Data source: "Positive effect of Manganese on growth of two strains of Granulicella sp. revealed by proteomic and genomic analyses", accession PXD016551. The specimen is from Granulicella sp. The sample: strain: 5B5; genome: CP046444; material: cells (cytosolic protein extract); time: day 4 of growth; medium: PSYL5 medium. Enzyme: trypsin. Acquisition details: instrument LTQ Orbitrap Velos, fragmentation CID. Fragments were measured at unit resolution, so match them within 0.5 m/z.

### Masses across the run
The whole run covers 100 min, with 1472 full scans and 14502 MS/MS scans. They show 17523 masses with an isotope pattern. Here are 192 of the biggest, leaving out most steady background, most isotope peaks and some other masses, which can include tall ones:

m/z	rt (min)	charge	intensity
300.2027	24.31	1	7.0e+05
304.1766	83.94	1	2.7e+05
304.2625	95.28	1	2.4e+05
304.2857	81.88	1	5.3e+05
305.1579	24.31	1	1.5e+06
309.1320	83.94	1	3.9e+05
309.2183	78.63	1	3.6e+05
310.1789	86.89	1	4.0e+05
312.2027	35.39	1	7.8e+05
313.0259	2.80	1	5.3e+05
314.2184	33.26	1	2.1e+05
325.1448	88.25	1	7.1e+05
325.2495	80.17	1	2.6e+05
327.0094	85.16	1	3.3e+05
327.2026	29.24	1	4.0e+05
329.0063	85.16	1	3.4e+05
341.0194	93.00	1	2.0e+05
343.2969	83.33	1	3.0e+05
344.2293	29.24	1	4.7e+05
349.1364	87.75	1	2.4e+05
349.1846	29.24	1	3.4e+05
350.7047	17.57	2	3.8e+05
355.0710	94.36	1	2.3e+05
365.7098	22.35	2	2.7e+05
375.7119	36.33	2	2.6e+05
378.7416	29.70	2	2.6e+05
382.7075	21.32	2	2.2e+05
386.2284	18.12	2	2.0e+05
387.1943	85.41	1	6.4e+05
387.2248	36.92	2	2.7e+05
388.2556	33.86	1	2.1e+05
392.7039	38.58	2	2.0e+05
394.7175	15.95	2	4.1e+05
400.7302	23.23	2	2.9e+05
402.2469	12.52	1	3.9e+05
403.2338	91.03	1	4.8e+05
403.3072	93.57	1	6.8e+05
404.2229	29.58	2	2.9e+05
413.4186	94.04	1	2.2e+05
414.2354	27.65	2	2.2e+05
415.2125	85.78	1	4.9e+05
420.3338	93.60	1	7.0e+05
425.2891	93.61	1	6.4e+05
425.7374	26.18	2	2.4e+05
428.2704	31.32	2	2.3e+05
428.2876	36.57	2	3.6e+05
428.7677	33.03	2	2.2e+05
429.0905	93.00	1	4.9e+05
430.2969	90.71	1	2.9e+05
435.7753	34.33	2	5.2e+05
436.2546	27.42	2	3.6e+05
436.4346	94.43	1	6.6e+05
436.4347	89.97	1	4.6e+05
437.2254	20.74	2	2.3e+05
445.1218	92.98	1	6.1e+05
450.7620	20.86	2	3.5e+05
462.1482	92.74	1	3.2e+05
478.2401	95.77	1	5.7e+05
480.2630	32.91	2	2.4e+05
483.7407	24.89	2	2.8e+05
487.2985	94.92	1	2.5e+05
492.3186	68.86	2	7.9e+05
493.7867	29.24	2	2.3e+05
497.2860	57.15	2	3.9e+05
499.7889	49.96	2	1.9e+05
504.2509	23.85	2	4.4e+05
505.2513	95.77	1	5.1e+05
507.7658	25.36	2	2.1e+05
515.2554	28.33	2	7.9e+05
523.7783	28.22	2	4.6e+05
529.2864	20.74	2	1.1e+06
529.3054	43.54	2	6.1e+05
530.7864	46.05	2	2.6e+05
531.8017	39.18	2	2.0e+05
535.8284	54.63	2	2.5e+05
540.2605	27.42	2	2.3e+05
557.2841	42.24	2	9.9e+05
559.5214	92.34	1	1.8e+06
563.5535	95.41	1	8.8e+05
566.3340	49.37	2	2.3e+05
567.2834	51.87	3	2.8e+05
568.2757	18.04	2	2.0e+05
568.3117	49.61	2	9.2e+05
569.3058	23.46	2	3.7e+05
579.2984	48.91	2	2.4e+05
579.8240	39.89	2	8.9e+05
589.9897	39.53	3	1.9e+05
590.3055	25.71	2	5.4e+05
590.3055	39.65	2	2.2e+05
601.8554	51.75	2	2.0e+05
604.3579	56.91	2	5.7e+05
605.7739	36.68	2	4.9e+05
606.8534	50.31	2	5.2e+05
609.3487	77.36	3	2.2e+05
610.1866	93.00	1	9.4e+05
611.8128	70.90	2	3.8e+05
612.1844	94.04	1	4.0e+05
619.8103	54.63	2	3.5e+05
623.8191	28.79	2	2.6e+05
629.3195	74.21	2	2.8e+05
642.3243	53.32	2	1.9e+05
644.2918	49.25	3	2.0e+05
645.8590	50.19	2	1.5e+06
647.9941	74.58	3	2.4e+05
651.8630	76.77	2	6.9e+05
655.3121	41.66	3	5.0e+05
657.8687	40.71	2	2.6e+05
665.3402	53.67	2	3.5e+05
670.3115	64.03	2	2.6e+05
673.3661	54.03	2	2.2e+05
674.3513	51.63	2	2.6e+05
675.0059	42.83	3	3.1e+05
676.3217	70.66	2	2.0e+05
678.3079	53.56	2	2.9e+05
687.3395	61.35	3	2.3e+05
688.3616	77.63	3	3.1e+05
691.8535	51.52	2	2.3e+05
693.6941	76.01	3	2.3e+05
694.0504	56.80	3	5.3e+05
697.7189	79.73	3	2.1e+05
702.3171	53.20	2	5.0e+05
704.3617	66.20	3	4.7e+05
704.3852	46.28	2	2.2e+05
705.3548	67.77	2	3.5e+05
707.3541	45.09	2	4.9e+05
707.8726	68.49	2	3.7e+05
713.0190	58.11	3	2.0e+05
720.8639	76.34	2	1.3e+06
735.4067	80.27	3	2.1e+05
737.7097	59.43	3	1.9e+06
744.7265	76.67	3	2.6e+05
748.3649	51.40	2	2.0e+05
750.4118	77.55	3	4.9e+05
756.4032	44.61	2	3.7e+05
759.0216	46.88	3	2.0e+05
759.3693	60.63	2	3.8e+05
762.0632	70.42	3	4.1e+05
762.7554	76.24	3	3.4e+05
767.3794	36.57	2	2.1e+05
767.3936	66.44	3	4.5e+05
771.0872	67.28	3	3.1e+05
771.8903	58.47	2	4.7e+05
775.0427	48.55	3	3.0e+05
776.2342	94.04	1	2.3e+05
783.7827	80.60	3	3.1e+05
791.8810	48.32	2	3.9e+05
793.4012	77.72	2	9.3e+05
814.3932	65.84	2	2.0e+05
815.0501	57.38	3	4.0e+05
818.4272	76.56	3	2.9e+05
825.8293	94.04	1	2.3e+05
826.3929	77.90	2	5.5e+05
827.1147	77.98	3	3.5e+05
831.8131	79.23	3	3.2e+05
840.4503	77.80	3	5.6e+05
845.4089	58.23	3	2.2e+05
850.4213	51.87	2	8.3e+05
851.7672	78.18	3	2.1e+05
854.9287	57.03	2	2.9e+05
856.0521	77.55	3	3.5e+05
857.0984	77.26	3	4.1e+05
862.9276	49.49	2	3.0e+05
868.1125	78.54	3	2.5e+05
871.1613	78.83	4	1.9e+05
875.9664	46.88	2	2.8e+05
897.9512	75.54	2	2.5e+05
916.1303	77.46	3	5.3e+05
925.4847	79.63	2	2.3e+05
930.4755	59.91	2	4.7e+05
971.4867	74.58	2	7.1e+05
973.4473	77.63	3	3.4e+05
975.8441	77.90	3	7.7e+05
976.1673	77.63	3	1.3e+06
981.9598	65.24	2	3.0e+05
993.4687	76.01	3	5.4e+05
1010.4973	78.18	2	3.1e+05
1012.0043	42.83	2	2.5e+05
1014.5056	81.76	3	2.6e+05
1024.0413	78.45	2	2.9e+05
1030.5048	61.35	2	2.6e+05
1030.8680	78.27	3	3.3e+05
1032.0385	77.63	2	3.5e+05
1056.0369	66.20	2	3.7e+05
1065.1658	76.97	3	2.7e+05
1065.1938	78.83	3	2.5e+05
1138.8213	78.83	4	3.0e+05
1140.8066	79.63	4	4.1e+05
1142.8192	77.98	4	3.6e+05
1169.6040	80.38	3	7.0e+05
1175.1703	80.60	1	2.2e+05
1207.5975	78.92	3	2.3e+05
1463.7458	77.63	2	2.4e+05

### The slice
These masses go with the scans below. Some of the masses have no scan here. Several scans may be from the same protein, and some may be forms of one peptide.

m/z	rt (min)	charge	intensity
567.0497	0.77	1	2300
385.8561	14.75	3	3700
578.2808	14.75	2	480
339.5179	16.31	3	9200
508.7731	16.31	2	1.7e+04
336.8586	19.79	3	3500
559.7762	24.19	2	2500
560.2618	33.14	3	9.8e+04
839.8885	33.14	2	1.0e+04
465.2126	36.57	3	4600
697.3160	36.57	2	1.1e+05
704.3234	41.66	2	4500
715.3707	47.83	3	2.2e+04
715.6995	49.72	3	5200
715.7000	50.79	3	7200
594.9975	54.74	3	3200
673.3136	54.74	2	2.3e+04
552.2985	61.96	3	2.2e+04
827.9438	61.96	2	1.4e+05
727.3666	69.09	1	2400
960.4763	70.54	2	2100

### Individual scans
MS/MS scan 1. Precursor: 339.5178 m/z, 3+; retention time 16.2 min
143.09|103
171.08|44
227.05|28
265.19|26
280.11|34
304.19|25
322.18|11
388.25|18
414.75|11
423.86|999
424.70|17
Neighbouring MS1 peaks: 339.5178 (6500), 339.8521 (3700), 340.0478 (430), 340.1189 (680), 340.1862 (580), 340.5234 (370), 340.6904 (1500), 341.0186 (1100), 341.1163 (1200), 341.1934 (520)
Peak labels:
y7++	423.86
a2	143.09
b2	171.08
y2	304.19
Proposed sequence: GIAKEDVER
Conf.: 0.90
From: a variant or close relative of Elongation factor Tu (tuf, A0A7W7ZAR6, Granulicella aggregans)

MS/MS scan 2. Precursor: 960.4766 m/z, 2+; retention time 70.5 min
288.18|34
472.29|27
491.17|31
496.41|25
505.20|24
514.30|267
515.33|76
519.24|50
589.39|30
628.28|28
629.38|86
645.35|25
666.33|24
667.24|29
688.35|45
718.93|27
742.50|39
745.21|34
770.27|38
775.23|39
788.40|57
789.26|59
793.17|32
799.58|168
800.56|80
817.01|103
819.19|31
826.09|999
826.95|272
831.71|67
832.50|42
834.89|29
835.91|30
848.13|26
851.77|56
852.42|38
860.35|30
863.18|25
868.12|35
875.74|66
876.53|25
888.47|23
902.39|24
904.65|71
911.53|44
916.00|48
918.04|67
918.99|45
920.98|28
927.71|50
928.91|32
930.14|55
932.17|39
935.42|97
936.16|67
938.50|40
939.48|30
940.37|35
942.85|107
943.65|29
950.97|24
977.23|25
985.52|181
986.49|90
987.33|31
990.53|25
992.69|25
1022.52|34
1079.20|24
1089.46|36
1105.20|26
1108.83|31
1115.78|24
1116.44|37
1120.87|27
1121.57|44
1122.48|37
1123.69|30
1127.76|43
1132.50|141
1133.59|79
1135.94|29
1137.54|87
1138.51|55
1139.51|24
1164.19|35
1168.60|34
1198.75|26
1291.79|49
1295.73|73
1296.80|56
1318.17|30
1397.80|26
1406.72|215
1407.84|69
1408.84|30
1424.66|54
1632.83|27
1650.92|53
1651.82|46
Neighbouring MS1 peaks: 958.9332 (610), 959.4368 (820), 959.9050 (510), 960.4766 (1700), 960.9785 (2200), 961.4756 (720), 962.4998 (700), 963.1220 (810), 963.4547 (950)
Peak labels: no assignments
Proposed sequence: unknown

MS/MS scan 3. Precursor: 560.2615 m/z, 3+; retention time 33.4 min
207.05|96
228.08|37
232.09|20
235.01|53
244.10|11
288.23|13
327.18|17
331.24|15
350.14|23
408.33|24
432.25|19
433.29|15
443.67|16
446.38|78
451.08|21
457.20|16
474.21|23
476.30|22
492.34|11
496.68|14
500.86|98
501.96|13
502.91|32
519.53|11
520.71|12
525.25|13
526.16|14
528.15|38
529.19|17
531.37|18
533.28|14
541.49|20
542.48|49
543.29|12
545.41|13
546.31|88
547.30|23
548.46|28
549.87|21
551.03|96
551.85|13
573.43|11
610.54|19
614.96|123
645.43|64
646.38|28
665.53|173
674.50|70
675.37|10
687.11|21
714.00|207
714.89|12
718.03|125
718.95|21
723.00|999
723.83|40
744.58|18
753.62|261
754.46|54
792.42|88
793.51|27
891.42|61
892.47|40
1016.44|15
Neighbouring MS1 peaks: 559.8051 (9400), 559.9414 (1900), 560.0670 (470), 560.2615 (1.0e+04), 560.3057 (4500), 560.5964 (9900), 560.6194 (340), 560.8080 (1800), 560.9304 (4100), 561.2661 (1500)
Peak labels:
y12++	723.00
y12-H2O++	714.00
y11++	665.53
y10++	614.96
y8++	500.86
a2	207.05
b2	235.01
y6++	408.33
b3	350.14
b4	451.08
Proposed sequence: SFDTIDNAPEERER
Conf.: 0.99
From: Elongation factor Tu (tuf, A0A7W7ZAR6, Granulicella aggregans)

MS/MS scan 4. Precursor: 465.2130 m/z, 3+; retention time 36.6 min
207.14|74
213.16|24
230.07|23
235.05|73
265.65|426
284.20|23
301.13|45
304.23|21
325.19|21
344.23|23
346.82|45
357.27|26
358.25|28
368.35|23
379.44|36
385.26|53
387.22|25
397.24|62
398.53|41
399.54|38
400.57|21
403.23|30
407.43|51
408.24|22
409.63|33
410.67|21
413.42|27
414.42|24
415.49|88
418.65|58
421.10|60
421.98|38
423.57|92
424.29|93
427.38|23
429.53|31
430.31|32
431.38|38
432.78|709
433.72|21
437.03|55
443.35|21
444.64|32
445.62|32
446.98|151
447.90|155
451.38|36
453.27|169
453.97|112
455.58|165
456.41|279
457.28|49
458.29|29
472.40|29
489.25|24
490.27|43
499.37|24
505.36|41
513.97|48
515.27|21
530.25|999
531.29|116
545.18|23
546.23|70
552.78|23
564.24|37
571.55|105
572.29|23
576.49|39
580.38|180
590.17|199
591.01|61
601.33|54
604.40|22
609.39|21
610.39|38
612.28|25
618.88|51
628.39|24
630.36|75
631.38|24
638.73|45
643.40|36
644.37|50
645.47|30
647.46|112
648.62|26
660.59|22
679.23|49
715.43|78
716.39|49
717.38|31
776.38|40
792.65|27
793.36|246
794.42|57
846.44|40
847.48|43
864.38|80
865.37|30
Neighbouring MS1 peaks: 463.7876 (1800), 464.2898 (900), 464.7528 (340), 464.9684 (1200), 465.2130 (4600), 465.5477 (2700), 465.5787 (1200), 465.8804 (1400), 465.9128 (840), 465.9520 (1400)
Relative to scan 3, this peptide measures about 285.15 Da lighter. Shared peaks include scan 3's b2. Shifted by that mass, divided by the ion's charge: scan 3's y6++ to 265.65 (y4++ here), y12++ to 580.38 (y10++ here).
Peak labels:
y4	530.25
b8++	432.78
y4++	265.65
b7	793.36
y10++	580.38
y4 isotope	531.29
y7++	415.49
b8	864.38
y6	715.43
a2	207.14
b2	235.05
b7 isotope	794.42
y5	601.33
b6	679.23
b5	564.24
b8 isotope	865.37
y2	304.23
Proposed sequence: SFDTIDNAPEER
Conf.: 0.99
From: Elongation factor Tu (tuf, A0A7W7ZAR6, Granulicella aggregans)

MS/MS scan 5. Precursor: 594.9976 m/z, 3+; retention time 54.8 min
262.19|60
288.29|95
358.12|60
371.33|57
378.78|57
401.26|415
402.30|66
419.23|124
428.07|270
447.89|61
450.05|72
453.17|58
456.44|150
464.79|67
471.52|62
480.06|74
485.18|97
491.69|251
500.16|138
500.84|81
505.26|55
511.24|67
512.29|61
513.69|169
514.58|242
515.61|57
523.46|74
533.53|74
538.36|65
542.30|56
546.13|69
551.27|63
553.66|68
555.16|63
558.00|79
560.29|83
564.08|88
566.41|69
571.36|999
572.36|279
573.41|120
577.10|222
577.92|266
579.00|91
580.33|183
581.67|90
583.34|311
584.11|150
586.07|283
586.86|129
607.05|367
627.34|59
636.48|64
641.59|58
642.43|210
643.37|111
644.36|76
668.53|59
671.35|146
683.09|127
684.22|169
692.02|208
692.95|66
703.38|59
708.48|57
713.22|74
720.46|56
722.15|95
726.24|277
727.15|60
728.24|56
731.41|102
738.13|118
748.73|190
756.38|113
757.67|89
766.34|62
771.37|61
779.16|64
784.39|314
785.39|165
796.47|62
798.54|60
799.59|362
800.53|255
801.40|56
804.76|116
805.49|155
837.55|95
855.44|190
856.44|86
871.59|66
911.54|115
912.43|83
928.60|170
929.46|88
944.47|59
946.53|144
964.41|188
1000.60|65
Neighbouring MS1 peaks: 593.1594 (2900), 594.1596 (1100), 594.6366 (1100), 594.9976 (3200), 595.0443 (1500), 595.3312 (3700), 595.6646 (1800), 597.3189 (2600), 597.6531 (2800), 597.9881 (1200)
Peak labels:
y5	571.36
y3	401.26
b12++	607.05
b7	784.39
y5 isotope	572.36
y6	642.43
b14++	692.02
b8	855.44
y9	928.60
b7 isotope	785.39
b6	671.35
b8-H2O++	419.23
y7 or a7	756.38
y6 isotope	643.37
b4	485.18
y2	288.29
y9 isotope	929.46
b8 isotope	856.44
y9++	464.79
y8	871.59
y3 isotope	402.30
Proposed sequence: KQLDEGLAGDNAGLLLR
Conf.: 0.99
From: Elongation factor Tu (tuf, A0A7W7ZAR6, Granulicella aggregans)

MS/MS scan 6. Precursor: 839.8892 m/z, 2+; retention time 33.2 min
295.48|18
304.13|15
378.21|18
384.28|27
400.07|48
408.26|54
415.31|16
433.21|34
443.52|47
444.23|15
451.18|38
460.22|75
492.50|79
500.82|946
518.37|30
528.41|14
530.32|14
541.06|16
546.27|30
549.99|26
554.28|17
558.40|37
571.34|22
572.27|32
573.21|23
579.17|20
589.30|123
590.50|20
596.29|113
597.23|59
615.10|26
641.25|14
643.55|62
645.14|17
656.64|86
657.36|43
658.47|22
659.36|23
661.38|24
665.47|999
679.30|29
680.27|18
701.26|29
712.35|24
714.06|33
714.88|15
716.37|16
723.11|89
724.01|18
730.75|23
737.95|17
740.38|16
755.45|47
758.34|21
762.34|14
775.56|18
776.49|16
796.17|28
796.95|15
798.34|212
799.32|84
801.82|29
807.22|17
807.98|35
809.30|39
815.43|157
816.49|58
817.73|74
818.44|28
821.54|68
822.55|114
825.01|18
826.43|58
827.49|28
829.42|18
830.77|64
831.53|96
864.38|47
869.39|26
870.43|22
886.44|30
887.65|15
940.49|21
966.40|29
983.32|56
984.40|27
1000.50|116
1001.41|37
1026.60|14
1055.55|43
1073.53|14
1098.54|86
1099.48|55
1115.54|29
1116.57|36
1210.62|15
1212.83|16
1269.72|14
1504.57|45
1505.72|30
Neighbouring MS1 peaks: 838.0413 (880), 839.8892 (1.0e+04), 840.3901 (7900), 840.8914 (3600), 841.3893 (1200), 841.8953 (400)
Same neutral mass as scan 3, at another charge and at about the same time. Recurring here: that scan's b4, y8++, y11++ and y12++.
Peak labels:
y11++	665.47
y8++	500.82
y6-NH3	798.34
y6	815.43
y4	589.30
y8	1000.50
y12++	723.11
y9-NH3	1098.54
y11-H2O++	656.64
y6-NH3 isotope	799.32
y3	460.22
y6 isotope	816.49
y9-NH3 isotope	1099.48
b8	864.38
b13	1504.57
b4	451.18
y8 isotope	1001.41
y9++	558.40
b4-H2O	433.21
y4-NH3	572.27
b13 isotope	1505.72
b5-H2O	546.27
y7	886.44
y9	1115.54
y5-NH3	701.26
b6	679.30
y7-NH3	869.39
b6-H2O	661.38
y4-H2O	571.34
y4 isotope	590.50
Proposed sequence: SFDTIDNAPEERER
Conf.: 0.99
From: Elongation factor Tu (tuf, A0A7W7ZAR6, Granulicella aggregans)

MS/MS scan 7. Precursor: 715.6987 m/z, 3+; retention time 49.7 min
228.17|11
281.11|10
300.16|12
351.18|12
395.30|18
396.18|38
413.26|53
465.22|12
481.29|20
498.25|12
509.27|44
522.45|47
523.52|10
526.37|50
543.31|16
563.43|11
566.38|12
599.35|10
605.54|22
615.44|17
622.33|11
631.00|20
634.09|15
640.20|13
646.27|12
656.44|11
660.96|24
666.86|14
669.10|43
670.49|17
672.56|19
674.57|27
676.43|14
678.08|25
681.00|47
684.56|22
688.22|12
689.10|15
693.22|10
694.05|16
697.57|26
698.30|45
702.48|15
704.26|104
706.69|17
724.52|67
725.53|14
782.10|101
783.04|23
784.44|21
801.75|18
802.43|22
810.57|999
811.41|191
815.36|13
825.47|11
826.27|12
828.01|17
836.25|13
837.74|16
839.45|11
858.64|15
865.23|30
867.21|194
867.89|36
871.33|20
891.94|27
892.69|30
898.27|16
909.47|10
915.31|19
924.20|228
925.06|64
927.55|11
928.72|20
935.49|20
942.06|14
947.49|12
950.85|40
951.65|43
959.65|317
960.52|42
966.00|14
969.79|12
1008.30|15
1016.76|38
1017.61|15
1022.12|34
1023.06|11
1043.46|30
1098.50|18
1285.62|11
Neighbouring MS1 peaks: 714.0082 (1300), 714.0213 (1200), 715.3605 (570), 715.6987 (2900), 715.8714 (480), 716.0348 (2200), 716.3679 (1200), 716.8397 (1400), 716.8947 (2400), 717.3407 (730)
Peak labels:
y15++	810.57
y18++	959.65
y17++	924.20
y16++	867.21
y14++	782.10
y13++	724.52
b4	413.26
b5	526.37
y12++	681.00
b7	698.30
b5-NH3	509.27
b4-NH3	396.18
y19++	1016.76
y5	674.57
Proposed sequence: INANIGN(+0.98)SALSSNVDEELRK
Conf.: 0.80
Runners-up: INANIGNSALSSN(+0.98)VDEELRK, probability 0.15
Same sequence; the site is what is uncertain.
From: Phosphomethylpyrimidine synthase (thiC, A0A7W7ZA68, Granulicella aggregans)

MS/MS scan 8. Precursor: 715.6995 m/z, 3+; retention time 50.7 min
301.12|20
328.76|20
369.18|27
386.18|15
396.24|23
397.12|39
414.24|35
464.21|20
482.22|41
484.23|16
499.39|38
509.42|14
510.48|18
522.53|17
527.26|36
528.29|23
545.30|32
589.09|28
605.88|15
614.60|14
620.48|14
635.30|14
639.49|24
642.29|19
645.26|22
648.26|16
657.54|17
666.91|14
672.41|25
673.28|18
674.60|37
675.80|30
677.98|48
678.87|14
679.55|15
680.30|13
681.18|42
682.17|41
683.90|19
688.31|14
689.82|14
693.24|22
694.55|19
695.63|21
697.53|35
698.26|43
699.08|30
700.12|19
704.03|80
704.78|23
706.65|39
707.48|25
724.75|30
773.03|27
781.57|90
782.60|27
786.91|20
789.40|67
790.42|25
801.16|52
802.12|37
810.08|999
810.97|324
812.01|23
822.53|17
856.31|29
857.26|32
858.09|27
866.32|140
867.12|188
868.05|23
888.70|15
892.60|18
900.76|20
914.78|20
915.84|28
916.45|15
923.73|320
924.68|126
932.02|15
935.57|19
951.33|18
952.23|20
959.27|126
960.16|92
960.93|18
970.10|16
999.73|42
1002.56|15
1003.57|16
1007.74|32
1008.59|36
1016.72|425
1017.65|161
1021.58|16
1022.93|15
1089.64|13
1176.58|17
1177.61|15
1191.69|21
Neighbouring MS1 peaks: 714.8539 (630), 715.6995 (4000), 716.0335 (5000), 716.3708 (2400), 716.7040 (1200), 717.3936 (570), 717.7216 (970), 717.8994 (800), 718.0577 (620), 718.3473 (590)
Peak labels:
y15++	810.08
y19++	1016.72
y17++	923.73
y16++	866.32
y18++	959.27
y14++	781.57
y6	789.40
b7	698.26
b4-NH3	397.12
b4	414.24
y6 isotope	790.42
b4-H2O	396.24
Proposed sequence: IN(+0.98)ANIGNSALSSNVDEELRK
Conf.: 0.65
Runners-up: INAN(+0.98)IGNSALSSNVDEELRK, probability 0.35
Same sequence; the site is what is uncertain.
From: Phosphomethylpyrimidine synthase (thiC, A0A7W7ZA68, Granulicella aggregans)

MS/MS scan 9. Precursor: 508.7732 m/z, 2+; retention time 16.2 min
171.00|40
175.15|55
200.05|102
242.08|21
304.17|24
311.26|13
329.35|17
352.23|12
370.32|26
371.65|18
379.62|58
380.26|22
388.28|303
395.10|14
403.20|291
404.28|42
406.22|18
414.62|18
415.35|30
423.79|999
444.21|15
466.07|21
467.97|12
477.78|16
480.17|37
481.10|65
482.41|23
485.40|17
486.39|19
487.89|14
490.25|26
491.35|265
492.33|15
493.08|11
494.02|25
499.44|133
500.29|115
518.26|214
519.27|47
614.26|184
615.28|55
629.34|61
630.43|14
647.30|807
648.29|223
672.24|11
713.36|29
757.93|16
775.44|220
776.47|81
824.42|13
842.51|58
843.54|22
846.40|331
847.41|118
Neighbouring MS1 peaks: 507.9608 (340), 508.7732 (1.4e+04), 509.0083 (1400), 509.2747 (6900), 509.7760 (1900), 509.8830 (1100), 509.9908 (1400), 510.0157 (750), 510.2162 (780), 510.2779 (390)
The same neutral mass as scan 1, in a different charge state and at about the same time. The peaks in common include scan 1's b2, y2 and y7++.
Peak labels:
y7++	423.79
y5	647.30
y7	846.40
y6++	388.28
y3	403.20
y5 isotope	648.29
y6	775.44
y4	518.26
b6	614.26
y7 isotope	847.41
y6 isotope	776.47
y5-H2O	629.34
b8	842.51
y1	175.15
b6 isotope	615.28
y4 isotope	519.27
y3 isotope	404.28
b2	171.00
y8++	480.17
b7	713.36
b4	370.32
y2	304.17
b5-NH3	482.41
b8 isotope	843.54
b3	242.08
y5-H2O isotope	630.43
Proposed sequence: GIAKEDVER
Conf.: 0.99
From: a variant or close relative of Elongation factor Tu (tuf, A0A7W7ZAR6, Granulicella aggregans)

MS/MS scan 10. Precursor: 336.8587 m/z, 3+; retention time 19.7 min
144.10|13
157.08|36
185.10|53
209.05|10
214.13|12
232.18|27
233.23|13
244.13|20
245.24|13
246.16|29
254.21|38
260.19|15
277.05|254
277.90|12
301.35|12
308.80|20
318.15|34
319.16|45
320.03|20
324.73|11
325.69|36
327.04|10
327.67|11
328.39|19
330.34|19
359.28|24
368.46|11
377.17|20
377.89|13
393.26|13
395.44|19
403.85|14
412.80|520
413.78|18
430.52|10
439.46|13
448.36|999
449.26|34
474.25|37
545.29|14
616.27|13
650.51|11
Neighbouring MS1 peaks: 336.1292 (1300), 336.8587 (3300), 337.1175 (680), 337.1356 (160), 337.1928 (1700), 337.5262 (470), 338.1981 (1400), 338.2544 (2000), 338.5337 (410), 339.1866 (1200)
Peak labels:
y9++	448.36
y8++	412.80
b2	185.10
y4	474.25
b7++	325.69
a2	157.08
y3	359.28
Proposed sequence: IAAHAADVAR(+14.02)
Conf.: 0.45
Runners-up: IAAHAAD(+14.02)VAR, probability 0.40; anything else, probability 0.15
Same sequence; the site is what is uncertain.
From: Phosphomethylpyrimidine synthase (thiC, A0A7W7ZA68, Granulicella aggregans)

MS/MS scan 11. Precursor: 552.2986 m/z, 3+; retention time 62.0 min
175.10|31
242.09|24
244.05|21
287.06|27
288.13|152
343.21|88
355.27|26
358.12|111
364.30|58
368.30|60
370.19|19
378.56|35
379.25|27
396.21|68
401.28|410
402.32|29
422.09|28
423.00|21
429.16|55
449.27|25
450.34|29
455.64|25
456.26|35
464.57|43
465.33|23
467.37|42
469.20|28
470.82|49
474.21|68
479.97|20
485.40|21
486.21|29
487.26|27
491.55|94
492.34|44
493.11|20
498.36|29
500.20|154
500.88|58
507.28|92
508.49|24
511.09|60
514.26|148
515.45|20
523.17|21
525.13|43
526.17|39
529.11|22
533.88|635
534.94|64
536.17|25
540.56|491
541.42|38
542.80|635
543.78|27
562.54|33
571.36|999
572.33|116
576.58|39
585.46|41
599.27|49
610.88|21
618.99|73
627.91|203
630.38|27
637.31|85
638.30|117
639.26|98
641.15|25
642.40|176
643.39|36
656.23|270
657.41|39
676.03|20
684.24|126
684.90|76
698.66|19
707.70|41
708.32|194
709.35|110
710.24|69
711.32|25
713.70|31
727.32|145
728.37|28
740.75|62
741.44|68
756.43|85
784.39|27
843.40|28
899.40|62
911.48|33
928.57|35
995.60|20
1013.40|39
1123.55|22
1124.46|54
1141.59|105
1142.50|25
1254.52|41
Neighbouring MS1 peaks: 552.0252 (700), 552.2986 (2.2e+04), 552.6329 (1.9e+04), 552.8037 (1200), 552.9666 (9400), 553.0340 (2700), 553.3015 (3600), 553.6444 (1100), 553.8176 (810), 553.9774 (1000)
Against scan 5, this peptide measures about 128.10 Da lighter. The peaks in common include scan 5's y2, y3, y5, y6 and y9. Moved by the same mass, divided by the ion's charge: scan 5's b7 to 656.23 (b6 here), b8 to 727.32 (b7 here), b12++ to 542.80 (b11++ here), b14++ to 627.91 (b13++ here).
Peak labels:
y5	571.36
b11-H2O++	533.88
b11++	542.80
y3	401.28
b6	656.23
b13++	627.91
y6	642.40
y10++	500.20
y2	288.13
y4	514.26
b7	727.32
b14++	684.24
b6-H2O	638.30
y5 isotope	572.33
b12	1141.59
b10++	507.28
y7	756.43
b9	899.40
y12++	585.46
b13	1254.52
b6 isotope	657.41
b10	1013.40
y6 isotope	643.39
y9	928.57
y1	175.10
y3 isotope	402.32
b4	486.21
b7 isotope	728.37
b4-NH3	469.20
b8	784.39
b12 isotope	1142.50
b2	242.09
y4 isotope	515.45
Proposed sequence: QLDEGLAGDNAGLLLR
Conf.: 0.99
From: Elongation factor Tu (tuf, A0A7W7ZAR6, Granulicella aggregans)

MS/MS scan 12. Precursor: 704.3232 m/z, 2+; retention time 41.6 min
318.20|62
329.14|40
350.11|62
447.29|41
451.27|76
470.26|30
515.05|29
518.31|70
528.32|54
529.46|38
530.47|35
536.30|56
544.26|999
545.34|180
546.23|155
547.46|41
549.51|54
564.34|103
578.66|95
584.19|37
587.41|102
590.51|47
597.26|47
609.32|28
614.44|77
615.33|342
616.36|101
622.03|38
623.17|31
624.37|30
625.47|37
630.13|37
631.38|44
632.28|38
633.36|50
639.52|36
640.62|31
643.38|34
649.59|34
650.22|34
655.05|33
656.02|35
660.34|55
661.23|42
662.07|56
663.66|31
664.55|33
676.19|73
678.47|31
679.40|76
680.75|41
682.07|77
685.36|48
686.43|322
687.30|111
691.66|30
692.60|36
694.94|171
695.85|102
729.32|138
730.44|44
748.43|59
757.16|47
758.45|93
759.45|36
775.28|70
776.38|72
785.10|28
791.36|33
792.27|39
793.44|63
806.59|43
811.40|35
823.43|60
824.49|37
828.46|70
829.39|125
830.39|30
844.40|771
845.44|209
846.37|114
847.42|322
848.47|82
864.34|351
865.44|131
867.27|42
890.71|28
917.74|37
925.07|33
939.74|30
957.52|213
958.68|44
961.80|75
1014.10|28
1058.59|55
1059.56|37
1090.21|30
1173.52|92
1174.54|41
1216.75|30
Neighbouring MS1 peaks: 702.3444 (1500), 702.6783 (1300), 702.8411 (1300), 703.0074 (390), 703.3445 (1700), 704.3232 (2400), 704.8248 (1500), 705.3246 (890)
Against scan 4, this peptide measures about 14.01 Da heavier. Recurring here: that scan's b5, b7 and b8. Moved by the same mass, divided by the ion's charge: that scan's y2 to 318.20, y4 to 544.26, y5 to 615.33, y6 to 729.32, y10++ to 587.41.
Peak labels:
y4	544.26
y7	844.40
b8	864.34
y5	615.33
b8-NH3	847.42
y8	957.52
y7 isotope	845.44
y4 isotope	545.34
y6	729.32
b8 isotope	865.44
b5	564.34
y10++	587.41
y5 isotope	616.36
y10	1173.52
b8-NH3 isotope	848.47
b4	451.27
b7-NH3	776.38
b7-H2O	775.28
b7	793.44
b3	350.11
y2	318.20
a5	536.30
y9	1058.59
y5-H2O	597.26
y6 isotope	730.44
y8 isotope	958.68
y10 isotope	1174.54
y3	447.29
y9 isotope	1059.56
Proposed sequence: SFDTIDNAPEE(+14.02)R
Conf.: 0.75
Runners-up: SFDTIDNAPE(+14.02)ER, probability 0.10; anything else, probability 0.15
Same sequence; the site is what is uncertain.
From: Elongation factor Tu (tuf, A0A7W7ZAR6, Granulicella aggregans)

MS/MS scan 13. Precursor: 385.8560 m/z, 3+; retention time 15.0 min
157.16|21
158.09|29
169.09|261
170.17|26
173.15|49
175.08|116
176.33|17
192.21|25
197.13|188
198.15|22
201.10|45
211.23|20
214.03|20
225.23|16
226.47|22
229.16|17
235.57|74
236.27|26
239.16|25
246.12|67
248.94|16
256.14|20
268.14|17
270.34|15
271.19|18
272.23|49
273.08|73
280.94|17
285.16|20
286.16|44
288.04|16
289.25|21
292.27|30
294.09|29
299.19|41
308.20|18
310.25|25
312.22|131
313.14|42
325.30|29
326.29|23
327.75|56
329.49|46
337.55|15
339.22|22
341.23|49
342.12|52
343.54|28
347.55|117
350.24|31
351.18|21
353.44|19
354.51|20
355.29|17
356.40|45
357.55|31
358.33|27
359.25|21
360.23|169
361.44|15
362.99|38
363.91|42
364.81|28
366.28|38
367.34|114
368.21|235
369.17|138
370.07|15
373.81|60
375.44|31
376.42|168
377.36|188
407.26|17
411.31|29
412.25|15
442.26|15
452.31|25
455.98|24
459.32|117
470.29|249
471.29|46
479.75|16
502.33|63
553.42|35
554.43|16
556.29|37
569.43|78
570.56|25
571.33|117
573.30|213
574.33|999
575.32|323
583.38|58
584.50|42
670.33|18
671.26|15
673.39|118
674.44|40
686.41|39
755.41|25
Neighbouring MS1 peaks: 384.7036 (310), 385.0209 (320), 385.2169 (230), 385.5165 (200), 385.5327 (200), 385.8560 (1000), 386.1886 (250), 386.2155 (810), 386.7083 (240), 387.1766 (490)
Peak labels:
y4	470.29
b5	573.30
y7-H2O++	376.42
y9+++	347.55
y1	175.08
y2	246.12
b4	502.33
y5	583.38
b2	272.23
y4 isotope	471.29
b6	686.41
Proposed sequence: DRDDAISHAR
Conf.: 0.95
From: Phosphomethylpyrimidine synthase (thiC, A0A7W7ZA68, Granulicella aggregans)

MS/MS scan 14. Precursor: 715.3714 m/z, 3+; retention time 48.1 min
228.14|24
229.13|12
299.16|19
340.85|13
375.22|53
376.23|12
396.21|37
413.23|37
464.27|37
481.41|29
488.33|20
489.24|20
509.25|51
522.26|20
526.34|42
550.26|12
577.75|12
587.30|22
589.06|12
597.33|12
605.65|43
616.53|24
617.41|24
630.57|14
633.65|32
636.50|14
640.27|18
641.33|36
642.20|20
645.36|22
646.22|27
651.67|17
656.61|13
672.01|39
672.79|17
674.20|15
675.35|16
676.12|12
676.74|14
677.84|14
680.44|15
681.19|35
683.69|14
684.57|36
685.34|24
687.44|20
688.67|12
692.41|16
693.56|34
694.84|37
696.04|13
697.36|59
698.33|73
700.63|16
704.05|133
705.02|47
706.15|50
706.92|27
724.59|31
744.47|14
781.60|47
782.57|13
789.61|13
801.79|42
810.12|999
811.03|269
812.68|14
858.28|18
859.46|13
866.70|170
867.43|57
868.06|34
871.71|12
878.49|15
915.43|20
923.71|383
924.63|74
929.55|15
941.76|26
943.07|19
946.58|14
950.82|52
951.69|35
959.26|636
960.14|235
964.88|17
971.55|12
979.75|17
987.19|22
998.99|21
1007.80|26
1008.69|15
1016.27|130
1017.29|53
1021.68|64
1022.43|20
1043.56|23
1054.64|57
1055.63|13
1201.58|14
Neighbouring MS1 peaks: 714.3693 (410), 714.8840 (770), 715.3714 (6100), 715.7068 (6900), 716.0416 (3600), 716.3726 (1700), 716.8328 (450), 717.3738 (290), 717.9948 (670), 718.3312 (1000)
Peak labels:
y15++	810.12
y18++	959.26
y17++	923.71
y16++	866.70
y19++	1016.27
b7	697.36
b5-NH3	509.25
y14++	781.60
b5	526.34
b4-NH3	396.21
b4	413.23
y13++	724.59
b2	228.14
y11++	645.36
Proposed sequence: INANIGNSALSSNVDEELRK
Conf.: 0.99
From: Phosphomethylpyrimidine synthase (thiC, A0A7W7ZA68, Granulicella aggregans)

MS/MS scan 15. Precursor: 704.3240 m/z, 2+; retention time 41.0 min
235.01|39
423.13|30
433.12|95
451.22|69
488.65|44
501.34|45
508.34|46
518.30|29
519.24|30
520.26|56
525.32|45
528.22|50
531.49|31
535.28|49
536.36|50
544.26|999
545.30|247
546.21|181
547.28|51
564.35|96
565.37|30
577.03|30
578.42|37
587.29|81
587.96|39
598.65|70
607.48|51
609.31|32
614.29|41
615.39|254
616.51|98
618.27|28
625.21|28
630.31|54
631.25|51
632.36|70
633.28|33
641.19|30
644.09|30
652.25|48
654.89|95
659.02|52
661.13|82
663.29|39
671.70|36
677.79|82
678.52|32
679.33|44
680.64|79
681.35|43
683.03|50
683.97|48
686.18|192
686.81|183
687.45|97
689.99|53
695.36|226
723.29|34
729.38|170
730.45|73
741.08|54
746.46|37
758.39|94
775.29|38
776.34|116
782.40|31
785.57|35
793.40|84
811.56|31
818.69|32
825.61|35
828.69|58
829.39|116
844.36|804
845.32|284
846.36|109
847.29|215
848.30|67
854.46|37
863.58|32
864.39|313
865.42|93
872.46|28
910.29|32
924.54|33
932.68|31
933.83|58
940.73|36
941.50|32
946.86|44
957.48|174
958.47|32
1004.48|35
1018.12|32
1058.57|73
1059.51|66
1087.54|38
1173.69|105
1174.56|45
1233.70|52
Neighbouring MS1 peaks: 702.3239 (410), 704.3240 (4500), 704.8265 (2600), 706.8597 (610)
Compared with scan 4, this peptide measures about 14.02 Da heavier. Recurring here: that scan's b5, b6, b7 and b8. Shifted by that mass, divided by the ion's charge: scan 4's y4 to 544.26, y5 to 615.39, y6 to 729.38, y10++ to 587.29.
Peak labels:
y4	544.26
y7	844.36
b8	864.39
y7 isotope	845.32
y5	615.39
y4 isotope	545.30
parent-H2O++	695.36
b8-NH3	847.29
y8	957.48
y6	729.38
b7-NH3	776.34
y10	1173.69
y5 isotope	616.51
b5	564.35
b4-H2O	433.12
b8 isotope	865.42
b7	793.40
y11++	661.13
y10++	587.29
y9	1058.57
y6 isotope	730.45
b4	451.22
b8-NH3 isotope	848.30
b11	1233.70
a5	536.36
y10 isotope	1174.56
b6	679.33
b10-NH3	1087.54
b7-H2O	775.29
y8 isotope	958.47
b5 isotope	565.37
Proposed sequence: SFDTIDNAPE(+14.02)ER
Conf.: 0.50
Runners-up: SFDTIDNAPEE(+14.02)R, probability 0.35; anything else, probability 0.15
Same sequence; the site is what is uncertain.
From: Elongation factor Tu (tuf, A0A7W7ZAR6, Granulicella aggregans)

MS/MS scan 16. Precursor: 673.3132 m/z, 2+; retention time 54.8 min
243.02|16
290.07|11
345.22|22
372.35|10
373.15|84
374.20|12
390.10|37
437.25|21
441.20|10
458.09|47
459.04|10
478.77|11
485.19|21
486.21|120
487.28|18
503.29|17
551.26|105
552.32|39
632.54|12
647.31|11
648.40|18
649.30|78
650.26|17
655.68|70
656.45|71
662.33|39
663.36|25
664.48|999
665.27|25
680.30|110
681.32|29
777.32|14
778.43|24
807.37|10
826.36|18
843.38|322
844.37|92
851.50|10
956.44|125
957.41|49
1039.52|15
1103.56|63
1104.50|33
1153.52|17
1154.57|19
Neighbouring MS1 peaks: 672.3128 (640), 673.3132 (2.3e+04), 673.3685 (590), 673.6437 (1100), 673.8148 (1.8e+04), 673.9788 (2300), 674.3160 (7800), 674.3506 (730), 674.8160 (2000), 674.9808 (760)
Peak labels:
parent-H2O++	664.48
y6	843.38
y7	956.44
b4-NH3	486.21
y5	680.30
y4	551.26
y6 isotope	844.37
b3-NH3	373.15
b5-NH3	649.30
y8	1103.56
y7 isotope	957.41
y5-H2O	662.33
b3	390.10
y8 isotope	1104.50
y5 isotope	681.32
b6-NH3	778.43
y3	437.25
b4-H2O	485.19
b4-NH3 isotope	487.28
b5-NH3 isotope	650.26
b9-H2O	1153.52
b4	503.29
b6-H2O	777.32
b3-NH3 isotope	374.20
Proposed sequence: QNFLYENFDR
Conf.: 0.99
From: Phosphomethylpyrimidine synthase (thiC, A0A7W7ZA68, Granulicella aggregans)

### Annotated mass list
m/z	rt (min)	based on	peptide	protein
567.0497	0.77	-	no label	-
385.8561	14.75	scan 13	DRDDAISHAR	thiC
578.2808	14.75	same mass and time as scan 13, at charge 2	DRDDAISHAR	thiC
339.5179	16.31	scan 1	GIAKEDVER	a variant or close relative of tuf
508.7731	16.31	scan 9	GIAKEDVER	a variant or close relative of tuf
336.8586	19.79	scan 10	IAAHAADVAR(+14.02) (site uncertain)	thiC
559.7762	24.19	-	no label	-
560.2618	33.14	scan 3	SFDTIDNAPEERER	tuf
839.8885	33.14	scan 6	SFDTIDNAPEERER	tuf
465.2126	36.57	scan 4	SFDTIDNAPEER	tuf
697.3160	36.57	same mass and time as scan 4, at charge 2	SFDTIDNAPEER	tuf
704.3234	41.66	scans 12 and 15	SFDTIDNAPEE(+14.02)R (site uncertain)	tuf
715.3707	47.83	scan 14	INANIGNSALSSNVDEELRK	thiC
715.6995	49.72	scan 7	INANIGN(+0.98)SALSSNVDEELRK (site uncertain)	thiC
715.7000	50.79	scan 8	IN(+0.98)ANIGNSALSSNVDEELRK (site uncertain)	thiC
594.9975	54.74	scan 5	KQLDEGLAGDNAGLLLR	tuf
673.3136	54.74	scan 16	QNFLYENFDR	thiC
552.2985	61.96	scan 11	QLDEGLAGDNAGLLLR	tuf
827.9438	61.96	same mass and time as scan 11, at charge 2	QLDEGLAGDNAGLLLR	tuf
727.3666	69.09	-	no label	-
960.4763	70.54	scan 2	no label	-

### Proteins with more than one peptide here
- Scans 1, 3, 4, 5, 6, 9, 11, 12 and 15: 5 peptides of Elongation factor Tu (tuf, A0A7W7ZAR6, Granulicella aggregans) or of its close relatives.
- Scans 7, 8, 10, 13, 14 and 16: 4 peptides of Phosphomethylpyrimidine synthase (thiC, A0A7W7ZA68, Granulicella aggregans). These scans cover residues 113-132, 245-254, 395-404 and 411-420 of its 500 residues.